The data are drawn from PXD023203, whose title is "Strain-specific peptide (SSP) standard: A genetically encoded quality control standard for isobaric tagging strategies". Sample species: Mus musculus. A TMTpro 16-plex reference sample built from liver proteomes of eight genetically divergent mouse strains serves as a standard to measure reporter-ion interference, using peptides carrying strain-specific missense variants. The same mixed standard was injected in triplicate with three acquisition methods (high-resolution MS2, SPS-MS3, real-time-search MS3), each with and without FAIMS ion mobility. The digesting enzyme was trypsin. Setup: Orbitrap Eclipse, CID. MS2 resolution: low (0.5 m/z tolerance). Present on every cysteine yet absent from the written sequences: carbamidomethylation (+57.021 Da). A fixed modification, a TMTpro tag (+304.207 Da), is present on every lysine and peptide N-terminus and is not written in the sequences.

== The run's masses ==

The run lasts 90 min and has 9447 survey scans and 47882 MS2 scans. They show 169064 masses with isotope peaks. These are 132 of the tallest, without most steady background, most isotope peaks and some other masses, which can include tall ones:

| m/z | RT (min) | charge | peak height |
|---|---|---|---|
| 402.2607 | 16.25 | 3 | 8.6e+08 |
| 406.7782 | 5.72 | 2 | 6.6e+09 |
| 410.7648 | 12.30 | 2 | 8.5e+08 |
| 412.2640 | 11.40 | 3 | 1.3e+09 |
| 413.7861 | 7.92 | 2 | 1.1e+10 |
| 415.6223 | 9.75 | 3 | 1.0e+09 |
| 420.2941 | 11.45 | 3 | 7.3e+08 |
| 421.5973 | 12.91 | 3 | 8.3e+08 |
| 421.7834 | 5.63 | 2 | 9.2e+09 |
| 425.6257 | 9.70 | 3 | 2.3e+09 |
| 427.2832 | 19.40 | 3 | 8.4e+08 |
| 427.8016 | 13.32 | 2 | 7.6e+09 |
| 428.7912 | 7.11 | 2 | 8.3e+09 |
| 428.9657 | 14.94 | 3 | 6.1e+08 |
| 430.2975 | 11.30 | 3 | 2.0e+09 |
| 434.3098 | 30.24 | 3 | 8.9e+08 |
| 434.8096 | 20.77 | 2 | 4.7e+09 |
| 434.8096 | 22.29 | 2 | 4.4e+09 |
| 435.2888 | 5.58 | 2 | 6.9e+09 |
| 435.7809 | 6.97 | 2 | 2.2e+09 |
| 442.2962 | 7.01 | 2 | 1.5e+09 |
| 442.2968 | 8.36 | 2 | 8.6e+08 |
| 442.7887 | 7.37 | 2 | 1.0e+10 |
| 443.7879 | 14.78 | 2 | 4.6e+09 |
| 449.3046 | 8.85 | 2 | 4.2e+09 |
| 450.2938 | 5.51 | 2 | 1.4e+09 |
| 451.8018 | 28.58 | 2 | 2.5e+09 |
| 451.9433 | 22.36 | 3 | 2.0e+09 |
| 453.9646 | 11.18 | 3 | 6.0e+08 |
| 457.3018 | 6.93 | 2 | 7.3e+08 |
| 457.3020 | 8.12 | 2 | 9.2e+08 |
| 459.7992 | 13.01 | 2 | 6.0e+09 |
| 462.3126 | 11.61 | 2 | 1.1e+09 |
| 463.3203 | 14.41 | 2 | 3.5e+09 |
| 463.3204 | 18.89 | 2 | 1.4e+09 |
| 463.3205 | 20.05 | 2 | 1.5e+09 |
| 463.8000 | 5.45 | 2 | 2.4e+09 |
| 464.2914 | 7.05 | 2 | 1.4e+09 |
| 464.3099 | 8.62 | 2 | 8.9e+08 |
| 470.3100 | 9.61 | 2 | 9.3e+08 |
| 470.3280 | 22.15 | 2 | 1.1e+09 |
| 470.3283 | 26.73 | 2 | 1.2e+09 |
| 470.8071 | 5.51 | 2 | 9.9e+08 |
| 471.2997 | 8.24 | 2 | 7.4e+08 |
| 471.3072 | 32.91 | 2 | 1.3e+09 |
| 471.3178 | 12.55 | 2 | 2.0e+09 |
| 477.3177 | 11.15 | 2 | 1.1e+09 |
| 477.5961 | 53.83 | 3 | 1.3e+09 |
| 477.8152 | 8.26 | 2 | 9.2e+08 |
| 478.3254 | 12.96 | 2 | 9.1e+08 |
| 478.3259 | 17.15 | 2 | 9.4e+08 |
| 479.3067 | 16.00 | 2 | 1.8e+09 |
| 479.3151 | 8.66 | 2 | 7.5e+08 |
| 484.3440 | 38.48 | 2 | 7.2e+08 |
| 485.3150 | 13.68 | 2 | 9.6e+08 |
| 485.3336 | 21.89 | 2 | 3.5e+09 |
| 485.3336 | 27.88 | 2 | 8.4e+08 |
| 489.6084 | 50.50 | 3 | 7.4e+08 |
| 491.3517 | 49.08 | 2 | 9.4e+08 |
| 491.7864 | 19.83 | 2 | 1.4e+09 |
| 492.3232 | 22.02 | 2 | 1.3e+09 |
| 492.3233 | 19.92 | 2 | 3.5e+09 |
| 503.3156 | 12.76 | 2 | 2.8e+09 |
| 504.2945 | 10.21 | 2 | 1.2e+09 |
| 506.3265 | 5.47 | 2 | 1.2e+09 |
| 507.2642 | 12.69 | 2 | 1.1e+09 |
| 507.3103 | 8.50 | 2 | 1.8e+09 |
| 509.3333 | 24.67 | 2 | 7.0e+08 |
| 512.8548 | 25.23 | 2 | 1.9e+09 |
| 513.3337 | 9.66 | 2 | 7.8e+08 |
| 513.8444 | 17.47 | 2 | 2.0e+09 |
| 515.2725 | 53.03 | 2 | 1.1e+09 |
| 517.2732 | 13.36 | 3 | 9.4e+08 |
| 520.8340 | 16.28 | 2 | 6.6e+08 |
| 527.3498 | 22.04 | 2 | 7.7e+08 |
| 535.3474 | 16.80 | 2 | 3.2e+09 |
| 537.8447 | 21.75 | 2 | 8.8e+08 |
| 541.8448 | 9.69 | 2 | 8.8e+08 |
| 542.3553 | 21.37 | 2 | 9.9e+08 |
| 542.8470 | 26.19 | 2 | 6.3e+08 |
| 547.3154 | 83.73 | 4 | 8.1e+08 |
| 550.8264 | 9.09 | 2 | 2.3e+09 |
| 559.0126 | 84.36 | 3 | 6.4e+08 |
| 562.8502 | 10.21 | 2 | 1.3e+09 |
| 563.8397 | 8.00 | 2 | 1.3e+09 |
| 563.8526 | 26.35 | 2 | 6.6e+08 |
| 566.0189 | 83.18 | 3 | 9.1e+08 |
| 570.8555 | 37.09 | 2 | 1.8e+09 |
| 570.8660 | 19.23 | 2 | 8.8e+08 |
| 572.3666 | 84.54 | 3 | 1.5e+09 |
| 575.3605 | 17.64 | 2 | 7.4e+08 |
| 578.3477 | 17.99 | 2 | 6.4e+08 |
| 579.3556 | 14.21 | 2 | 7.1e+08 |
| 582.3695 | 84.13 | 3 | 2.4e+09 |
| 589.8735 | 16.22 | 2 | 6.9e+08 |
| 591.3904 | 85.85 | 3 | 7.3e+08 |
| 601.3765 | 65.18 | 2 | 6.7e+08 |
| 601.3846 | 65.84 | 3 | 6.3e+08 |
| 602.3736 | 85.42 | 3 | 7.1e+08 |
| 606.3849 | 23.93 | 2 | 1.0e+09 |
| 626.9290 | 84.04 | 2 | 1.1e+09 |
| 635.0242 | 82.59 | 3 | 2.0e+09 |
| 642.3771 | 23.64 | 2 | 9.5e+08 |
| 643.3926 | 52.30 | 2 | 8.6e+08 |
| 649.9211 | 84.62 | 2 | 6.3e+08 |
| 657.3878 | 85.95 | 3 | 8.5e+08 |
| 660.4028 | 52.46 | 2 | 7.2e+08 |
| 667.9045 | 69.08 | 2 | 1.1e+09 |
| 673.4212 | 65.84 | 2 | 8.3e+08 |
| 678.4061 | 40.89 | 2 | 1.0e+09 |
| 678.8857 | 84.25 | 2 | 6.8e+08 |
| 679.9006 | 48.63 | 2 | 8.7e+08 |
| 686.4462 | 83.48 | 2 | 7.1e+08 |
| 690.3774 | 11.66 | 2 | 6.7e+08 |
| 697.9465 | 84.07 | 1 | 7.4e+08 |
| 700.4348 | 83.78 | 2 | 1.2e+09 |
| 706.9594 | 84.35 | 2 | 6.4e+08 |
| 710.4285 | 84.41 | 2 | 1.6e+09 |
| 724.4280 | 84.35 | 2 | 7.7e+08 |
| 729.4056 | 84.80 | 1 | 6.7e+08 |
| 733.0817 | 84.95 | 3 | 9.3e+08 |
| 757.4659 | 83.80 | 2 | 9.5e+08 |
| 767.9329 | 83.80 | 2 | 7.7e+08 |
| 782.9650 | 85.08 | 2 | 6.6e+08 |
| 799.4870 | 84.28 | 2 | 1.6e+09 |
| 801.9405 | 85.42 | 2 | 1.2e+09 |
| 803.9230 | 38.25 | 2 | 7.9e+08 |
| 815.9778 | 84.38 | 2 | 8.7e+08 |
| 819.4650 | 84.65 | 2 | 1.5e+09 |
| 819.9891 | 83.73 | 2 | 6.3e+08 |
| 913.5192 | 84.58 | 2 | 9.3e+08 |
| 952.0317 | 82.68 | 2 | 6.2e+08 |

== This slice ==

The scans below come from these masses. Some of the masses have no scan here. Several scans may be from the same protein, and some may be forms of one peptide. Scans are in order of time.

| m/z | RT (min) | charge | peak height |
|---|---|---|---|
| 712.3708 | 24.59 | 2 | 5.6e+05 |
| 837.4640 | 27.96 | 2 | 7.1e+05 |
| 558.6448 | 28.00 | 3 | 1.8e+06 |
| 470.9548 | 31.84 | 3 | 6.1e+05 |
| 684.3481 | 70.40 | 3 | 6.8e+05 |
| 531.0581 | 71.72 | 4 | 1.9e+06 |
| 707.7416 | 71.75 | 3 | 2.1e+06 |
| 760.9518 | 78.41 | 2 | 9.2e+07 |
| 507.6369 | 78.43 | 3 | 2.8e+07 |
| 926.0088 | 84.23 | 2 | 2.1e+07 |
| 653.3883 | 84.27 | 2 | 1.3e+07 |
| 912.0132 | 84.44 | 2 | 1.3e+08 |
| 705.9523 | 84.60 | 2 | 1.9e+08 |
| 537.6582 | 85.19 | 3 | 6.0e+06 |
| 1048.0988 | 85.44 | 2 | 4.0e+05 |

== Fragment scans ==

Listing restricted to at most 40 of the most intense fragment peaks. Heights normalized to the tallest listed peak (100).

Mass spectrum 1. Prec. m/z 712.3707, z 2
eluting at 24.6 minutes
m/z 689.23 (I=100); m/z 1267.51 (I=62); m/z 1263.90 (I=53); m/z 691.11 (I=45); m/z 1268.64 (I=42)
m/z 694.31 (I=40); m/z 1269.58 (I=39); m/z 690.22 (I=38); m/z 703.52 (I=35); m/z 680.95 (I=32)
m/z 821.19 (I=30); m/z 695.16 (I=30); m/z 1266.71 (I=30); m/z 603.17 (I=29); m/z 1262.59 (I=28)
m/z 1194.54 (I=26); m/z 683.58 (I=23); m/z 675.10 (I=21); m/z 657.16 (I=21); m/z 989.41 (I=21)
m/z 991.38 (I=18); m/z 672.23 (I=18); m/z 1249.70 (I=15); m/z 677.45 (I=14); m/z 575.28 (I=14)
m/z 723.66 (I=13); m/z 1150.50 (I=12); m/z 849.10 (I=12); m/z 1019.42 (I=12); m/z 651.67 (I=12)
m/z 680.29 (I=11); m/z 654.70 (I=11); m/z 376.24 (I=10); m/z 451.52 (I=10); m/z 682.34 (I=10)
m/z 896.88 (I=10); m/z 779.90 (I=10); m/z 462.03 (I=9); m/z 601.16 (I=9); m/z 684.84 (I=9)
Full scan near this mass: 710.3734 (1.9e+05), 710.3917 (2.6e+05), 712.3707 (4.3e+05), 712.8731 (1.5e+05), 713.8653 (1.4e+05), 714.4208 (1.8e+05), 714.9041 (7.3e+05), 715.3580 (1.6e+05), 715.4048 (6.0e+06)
Peptide candidates:
#1 GAGT(fo)DDSTLVR, outside chance
Ions assigned: 462.03 (a3), 575.28 (y5), 601.16 (b4-H2O), 672.23 (y6-H2O), 703.52 (precursor-H2O²⁺), 849.10 (b6), 991.38 (y9), 1019.42 (b8-H2O), 1150.50 (b9), 1249.70 (b10)

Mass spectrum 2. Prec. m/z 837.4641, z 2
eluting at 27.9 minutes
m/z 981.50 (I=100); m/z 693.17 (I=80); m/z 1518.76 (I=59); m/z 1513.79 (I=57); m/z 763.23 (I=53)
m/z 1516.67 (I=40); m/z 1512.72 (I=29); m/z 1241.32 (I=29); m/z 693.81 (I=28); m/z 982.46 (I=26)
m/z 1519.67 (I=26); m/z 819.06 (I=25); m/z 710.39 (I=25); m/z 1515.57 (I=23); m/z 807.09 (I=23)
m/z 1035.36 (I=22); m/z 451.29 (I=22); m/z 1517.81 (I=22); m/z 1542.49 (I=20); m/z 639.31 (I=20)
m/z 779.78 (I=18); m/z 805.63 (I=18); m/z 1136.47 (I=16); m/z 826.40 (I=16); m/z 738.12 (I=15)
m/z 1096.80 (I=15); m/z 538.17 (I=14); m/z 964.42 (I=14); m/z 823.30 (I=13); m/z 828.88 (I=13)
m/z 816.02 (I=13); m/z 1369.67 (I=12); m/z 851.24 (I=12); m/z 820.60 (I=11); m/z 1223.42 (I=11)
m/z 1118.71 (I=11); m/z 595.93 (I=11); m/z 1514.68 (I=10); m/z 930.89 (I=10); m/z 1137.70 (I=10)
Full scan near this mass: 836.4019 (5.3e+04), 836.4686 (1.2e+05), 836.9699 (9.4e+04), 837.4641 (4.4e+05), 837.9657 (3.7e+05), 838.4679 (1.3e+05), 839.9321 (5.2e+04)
Peptide candidates:
#1 EGSDGTLATSK, secure
Ions assigned: 451.29 (y1), 538.17 (y2), 639.31 (y3), 693.17 (b4), 710.39 (y4), 823.30 (y5 or a6), 851.24 (b6), 964.42 (b7), 981.50 (y7), 982.46 (y7 iso1), 1035.36 (b8), 1136.47 (b9)

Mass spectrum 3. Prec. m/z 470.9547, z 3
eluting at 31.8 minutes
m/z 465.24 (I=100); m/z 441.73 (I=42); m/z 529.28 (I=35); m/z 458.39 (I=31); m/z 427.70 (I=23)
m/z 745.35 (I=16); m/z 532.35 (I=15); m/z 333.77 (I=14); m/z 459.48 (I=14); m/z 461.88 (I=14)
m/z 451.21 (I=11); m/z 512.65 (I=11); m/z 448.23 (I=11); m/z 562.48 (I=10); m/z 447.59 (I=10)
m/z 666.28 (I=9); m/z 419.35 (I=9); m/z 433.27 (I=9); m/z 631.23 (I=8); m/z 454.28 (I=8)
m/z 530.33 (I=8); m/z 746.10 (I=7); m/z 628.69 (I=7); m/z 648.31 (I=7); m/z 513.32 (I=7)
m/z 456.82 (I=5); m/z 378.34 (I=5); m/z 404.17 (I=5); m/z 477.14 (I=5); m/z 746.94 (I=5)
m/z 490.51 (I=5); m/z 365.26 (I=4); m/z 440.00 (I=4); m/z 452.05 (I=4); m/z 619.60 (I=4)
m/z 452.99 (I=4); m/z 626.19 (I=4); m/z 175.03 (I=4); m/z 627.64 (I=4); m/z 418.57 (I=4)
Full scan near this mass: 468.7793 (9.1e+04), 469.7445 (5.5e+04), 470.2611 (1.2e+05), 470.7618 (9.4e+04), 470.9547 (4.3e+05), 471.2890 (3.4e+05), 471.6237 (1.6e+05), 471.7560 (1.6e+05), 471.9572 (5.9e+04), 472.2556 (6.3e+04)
Peptide candidates:
#1 VQVNHAAVLR, secure
Ions assigned: 175.03 (y1), 333.77 (y6²⁺), 404.17 (b1), 441.73 (b5²⁺), 458.39 (y4), 465.24 (precursor-H2O³⁺), 477.14 (b6²⁺), 512.65 (b7²⁺), 529.28 (y5), 530.33 (y5 iso1), 532.35 (b2), 562.48 (b8²⁺), 631.23 (b3), 666.28 (y6), 745.35 (b4)

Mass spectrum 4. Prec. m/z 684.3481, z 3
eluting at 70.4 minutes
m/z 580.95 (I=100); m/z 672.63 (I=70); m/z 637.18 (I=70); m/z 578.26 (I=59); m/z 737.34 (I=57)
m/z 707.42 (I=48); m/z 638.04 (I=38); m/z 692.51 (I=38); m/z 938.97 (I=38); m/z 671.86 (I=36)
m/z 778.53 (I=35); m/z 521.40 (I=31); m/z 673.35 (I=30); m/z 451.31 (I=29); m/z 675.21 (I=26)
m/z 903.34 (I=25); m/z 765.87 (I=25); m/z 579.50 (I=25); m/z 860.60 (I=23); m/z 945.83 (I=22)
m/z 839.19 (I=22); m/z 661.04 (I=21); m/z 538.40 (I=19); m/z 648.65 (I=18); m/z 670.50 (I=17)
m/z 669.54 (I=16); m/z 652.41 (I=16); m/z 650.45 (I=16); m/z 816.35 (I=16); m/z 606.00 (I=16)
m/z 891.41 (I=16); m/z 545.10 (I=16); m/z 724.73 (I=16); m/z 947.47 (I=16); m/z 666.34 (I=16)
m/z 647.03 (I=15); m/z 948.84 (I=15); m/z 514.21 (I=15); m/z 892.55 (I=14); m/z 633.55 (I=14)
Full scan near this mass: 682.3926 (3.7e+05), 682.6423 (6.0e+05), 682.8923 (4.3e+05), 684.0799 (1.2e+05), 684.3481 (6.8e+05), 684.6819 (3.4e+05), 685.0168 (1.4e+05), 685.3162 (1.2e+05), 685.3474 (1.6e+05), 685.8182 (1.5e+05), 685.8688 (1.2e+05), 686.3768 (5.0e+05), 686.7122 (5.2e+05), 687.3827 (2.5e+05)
Peptide candidates:
#1 AQGMPEGGGALAEGFQAR, probable
Ions assigned: 521.40 (y4), 578.26 (y5), 580.95 (b10²⁺), 692.51 (b4), 707.42 (y6), 737.34 (b13²⁺), 778.53 (y7), 938.97 (b17²⁺)

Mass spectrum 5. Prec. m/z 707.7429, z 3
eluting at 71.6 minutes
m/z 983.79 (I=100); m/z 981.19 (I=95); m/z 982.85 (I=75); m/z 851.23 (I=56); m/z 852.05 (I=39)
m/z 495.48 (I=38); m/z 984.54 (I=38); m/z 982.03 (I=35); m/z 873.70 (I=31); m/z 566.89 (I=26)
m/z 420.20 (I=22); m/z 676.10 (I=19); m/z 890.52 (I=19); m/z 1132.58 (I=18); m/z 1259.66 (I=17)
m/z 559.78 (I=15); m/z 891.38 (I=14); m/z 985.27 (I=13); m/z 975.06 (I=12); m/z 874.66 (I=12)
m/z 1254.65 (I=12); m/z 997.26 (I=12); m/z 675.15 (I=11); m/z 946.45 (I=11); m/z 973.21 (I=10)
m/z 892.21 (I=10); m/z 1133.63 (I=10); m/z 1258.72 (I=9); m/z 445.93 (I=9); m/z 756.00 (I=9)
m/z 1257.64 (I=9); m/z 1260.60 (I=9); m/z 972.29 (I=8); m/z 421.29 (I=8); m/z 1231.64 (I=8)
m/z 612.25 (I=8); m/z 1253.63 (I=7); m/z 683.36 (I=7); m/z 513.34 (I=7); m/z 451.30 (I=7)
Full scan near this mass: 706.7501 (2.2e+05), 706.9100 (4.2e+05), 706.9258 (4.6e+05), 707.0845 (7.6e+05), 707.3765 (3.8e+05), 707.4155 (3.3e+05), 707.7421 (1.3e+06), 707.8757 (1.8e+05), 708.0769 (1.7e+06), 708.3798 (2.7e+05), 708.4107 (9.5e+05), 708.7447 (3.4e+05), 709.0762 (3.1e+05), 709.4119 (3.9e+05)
Peptide candidates:
#1 AHVYVEEVPWKR, secure
Ions assigned: 445.93 (y4²⁺), 495.48 (y5²⁺), 513.34 (b2), 559.78 (y6²⁺), 566.89 (b7²⁺), 612.25 (b3), 873.70 (y11²⁺), 890.52 (y4), 1132.58 (b7), 1133.63 (b7 iso1), 1231.64 (b8)

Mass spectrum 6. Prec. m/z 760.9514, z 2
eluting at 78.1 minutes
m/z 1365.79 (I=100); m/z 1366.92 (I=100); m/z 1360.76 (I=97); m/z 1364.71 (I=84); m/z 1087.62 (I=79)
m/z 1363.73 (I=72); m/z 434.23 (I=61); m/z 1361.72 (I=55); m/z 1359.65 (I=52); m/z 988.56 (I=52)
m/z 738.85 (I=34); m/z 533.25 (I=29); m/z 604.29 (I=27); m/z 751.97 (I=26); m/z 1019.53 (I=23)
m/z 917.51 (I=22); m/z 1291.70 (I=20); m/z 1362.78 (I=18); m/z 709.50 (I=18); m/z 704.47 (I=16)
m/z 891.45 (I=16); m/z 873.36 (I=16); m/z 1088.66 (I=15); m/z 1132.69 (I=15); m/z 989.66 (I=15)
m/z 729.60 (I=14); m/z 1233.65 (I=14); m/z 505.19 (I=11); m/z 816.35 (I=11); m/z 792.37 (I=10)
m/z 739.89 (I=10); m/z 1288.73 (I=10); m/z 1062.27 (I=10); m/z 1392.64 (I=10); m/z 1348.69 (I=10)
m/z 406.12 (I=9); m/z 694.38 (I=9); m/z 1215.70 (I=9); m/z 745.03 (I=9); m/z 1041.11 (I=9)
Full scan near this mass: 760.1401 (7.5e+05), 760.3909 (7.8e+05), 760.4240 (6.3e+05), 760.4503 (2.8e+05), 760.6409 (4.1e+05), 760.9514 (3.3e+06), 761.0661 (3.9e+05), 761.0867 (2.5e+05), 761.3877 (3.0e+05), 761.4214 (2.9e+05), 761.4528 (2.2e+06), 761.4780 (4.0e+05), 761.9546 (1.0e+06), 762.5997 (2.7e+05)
Peptide candidates:
#1 EVATSVQLTLR, secure
Ions assigned: 406.12 (a1), 434.23 (b1), 505.19 (a2), 533.25 (b2), 604.29 (b3), 751.97 (precursor-H2O²⁺), 792.37 (b5), 816.35 (y7), 891.45 (b6), 917.51 (y8), 988.56 (y9), 989.66 (y9 iso1), 1019.53 (b7), 1087.62 (y10), 1088.66 (y10 iso1), 1132.69 (b8), 1215.70 (b9-H2O), 1233.65 (b9)

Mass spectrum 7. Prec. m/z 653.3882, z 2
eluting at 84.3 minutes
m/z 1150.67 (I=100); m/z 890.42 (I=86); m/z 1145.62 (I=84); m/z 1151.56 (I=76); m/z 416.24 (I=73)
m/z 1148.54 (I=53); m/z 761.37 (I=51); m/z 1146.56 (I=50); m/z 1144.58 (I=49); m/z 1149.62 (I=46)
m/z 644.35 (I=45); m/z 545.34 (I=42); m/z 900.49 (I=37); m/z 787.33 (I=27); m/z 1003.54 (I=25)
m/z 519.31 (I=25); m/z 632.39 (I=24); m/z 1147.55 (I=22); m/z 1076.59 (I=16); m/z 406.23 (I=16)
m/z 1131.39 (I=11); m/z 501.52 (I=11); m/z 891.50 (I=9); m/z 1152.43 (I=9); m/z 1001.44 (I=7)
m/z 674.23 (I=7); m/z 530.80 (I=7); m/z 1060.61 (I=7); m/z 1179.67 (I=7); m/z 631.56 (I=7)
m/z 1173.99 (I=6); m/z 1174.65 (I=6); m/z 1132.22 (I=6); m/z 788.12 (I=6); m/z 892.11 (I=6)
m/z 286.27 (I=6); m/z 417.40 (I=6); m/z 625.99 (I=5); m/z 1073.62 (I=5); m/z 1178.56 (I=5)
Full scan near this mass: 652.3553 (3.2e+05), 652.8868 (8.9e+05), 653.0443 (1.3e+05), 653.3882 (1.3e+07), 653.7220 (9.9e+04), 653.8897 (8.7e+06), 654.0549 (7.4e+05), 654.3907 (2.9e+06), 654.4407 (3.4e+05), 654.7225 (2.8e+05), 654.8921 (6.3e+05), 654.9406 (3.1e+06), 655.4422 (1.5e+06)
Peptide candidates:
#1 TILEELGAR, secure
Ions assigned: 406.23 (b1), 416.24 (y4), 417.40 (y4 iso1), 519.31 (b2), 545.34 (y5), 632.39 (b3), 644.35 (precursor-H2O²⁺), 674.23 (y6), 761.37 (b4), 787.33 (y7), 890.42 (b5), 891.50 (b5 iso1), 900.49 (y8), 1003.54 (b6), 1060.61 (b7)

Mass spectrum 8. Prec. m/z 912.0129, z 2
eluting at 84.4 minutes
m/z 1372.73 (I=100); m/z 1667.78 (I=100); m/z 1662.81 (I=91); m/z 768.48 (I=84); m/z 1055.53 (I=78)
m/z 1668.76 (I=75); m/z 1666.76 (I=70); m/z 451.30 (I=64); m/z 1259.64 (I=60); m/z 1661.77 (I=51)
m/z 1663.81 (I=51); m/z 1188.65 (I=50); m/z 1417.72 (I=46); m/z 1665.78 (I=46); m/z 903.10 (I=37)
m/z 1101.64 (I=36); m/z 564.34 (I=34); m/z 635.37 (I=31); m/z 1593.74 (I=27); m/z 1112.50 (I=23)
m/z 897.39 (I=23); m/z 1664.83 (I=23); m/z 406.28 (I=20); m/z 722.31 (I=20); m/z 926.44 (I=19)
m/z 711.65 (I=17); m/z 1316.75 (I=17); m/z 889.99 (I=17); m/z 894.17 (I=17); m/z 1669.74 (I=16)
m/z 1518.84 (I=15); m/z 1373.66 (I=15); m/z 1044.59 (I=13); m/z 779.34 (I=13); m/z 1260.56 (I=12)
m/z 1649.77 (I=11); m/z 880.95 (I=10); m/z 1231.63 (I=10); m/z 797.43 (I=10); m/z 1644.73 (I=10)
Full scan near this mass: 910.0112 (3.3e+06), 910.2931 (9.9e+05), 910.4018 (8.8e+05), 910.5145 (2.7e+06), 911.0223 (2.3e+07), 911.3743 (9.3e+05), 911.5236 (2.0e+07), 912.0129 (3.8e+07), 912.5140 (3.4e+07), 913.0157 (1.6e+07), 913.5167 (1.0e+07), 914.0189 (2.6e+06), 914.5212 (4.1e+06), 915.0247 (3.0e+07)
Peptide candidates:
#1 TTQSGFEGFLK, secure
Ions assigned: 406.28 (b1), 451.30 (y1), 564.34 (y2), 635.37 (b3), 711.65 (y3), 722.31 (b4), 768.48 (y4), 779.34 (b5), 897.39 (y5), 903.10 (precursor-H2O²⁺), 926.44 (b6), 1044.59 (y6), 1055.53 (b7), 1101.64 (y7), 1112.50 (b8), 1188.65 (y8), 1231.63 (a9), 1259.64 (b9), 1260.56 (b9 iso1), 1316.75 (y9), 1372.73 (b10), 1373.66 (b10 iso1), 1417.72 (y10)

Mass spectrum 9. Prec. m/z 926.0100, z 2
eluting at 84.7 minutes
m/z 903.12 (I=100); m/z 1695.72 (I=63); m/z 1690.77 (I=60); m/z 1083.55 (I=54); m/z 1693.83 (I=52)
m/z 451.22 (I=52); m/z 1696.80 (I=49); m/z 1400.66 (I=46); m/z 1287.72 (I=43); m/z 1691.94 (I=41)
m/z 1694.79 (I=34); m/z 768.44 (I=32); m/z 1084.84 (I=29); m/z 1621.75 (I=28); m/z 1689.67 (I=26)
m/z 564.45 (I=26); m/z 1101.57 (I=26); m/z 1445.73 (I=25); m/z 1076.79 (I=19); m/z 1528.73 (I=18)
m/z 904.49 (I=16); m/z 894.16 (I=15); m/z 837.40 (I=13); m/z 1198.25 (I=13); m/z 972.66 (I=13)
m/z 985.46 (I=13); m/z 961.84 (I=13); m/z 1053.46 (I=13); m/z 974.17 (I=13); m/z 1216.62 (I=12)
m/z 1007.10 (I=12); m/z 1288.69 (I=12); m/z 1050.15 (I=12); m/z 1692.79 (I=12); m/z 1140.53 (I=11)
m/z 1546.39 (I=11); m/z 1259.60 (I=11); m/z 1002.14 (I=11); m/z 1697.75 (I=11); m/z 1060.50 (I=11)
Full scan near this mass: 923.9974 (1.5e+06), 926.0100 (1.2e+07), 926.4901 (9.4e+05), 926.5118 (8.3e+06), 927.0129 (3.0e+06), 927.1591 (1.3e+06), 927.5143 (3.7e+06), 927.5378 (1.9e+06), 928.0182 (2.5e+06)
Relative to scan 8, this peptide measures about 27.99 Da heavier. Shared peaks include scan 8's y1, y2, y4 and y7. Shifted by that mass: that scan's b7 to 1083.55, b8 to 1140.53, b9 to 1287.72, b10 to 1400.66, y8 to 1216.62.
Peptide candidates:
#1 TTQS(fo)GFEGFLK, probable
Ions assigned: 451.22 (y1), 564.45 (y2), 768.44 (y4), 1083.55 (b7), 1101.57 (y7), 1140.53 (b8), 1216.62 (y8), 1259.60 (a9), 1287.72 (b9), 1288.69 (b9 iso1), 1400.66 (b10), 1445.73 (y10)

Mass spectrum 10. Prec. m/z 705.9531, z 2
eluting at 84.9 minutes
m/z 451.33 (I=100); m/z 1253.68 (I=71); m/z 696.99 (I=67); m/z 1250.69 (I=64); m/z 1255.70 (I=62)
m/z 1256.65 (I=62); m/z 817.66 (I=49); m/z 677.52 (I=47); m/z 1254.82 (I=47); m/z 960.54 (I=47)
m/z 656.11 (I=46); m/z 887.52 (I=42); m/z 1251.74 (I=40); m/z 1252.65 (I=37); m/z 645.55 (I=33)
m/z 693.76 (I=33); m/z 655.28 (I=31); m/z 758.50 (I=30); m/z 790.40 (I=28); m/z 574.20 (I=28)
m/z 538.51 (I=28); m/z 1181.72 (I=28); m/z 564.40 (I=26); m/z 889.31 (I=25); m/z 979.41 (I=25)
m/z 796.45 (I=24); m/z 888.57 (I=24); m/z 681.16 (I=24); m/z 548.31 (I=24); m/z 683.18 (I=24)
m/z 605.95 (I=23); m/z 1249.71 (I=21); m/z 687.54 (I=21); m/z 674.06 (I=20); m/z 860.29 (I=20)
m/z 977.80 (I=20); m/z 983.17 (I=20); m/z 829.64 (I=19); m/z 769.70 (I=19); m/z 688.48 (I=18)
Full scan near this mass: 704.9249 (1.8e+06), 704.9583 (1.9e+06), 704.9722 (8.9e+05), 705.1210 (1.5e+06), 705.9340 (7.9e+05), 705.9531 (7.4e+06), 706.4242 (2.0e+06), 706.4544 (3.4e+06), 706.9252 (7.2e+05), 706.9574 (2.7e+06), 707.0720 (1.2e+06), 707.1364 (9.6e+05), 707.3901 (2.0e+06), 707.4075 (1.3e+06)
Peptide candidates:
#1 AVVAALMK, outside chance
Ions assigned: 451.33 (y1), 564.40 (y2-H2O), 574.20 (b3), 645.55 (b4), 677.52 (y3-H2O), 696.99 (precursor-H2O²⁺), 829.64 (b6), 960.54 (b7)

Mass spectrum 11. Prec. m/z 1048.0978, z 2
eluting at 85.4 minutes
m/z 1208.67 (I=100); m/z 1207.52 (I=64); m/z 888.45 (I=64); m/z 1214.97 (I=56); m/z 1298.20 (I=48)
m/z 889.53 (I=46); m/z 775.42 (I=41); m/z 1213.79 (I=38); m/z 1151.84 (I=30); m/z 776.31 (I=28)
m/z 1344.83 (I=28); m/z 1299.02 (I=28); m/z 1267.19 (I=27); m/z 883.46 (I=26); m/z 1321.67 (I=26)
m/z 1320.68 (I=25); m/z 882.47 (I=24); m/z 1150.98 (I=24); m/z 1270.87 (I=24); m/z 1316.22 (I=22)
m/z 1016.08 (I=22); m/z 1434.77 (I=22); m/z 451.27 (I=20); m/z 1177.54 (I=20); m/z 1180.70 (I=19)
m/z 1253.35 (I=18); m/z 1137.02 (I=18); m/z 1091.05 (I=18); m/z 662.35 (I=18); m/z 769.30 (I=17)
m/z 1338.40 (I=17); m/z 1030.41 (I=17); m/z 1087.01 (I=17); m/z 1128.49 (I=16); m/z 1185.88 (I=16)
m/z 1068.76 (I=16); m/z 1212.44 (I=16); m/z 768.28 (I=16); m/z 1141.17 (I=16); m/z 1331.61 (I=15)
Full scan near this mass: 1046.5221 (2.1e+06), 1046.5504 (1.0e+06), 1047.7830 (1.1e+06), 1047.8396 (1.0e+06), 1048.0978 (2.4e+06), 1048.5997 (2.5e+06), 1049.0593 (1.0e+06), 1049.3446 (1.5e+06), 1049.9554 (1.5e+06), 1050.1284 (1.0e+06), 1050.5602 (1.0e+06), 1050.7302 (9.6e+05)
Peptide candidates:
#1 EEVLLPLDNPYGK, secure
Ions assigned: 451.27 (y1), 662.35 (b3), 768.28 (y4), 775.42 (b4), 882.47 (y5), 888.45 (b5), 889.53 (b5 iso1), 1207.52 (y8), 1213.79 (b8), 1320.68 (y9), 1321.67 (y9 iso1)

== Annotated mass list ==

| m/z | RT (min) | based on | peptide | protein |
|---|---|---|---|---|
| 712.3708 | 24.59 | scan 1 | GAGT(fo)DDSTLVR (only a guess) | Anxa7, if the peptide is right |
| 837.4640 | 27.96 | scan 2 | EGSDGTLATSK | Srpra |
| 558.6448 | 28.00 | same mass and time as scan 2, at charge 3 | EGSDGTLATSK | Srpra |
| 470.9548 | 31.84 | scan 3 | VQVNHAAVLR | Dera |
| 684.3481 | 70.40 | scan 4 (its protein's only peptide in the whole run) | AQGMPEGGGALAEGFQAR | Mfn1 (rests on one peptide) |
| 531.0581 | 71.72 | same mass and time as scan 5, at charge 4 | AHVYVEEVPWKR | Uox |
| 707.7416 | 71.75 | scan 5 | AHVYVEEVPWKR | Uox |
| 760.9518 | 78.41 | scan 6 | EVATSVQLTLR | Uox |
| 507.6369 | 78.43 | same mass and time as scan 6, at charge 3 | EVATSVQLTLR | Uox |
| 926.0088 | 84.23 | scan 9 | TTQS(fo)GFEGFLK | Uox |
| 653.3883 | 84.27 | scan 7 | TILEELGAR | Ugt2a3 |
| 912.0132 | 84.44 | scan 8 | TTQSGFEGFLK | Uox |
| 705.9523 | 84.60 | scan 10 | AVVAALMK (only a guess) | Srpra, if the peptide is right |
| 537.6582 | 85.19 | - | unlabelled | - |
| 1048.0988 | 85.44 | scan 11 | EEVLLPLDNPYGK | Uox |

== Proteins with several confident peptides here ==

- Scans 5, 6, 8, 9 and 11: 4 peptides of Uricase (Uox, P25688). These scans cover residues 42-52, 108-119, 165-175 and 278-290 of its 303 residues.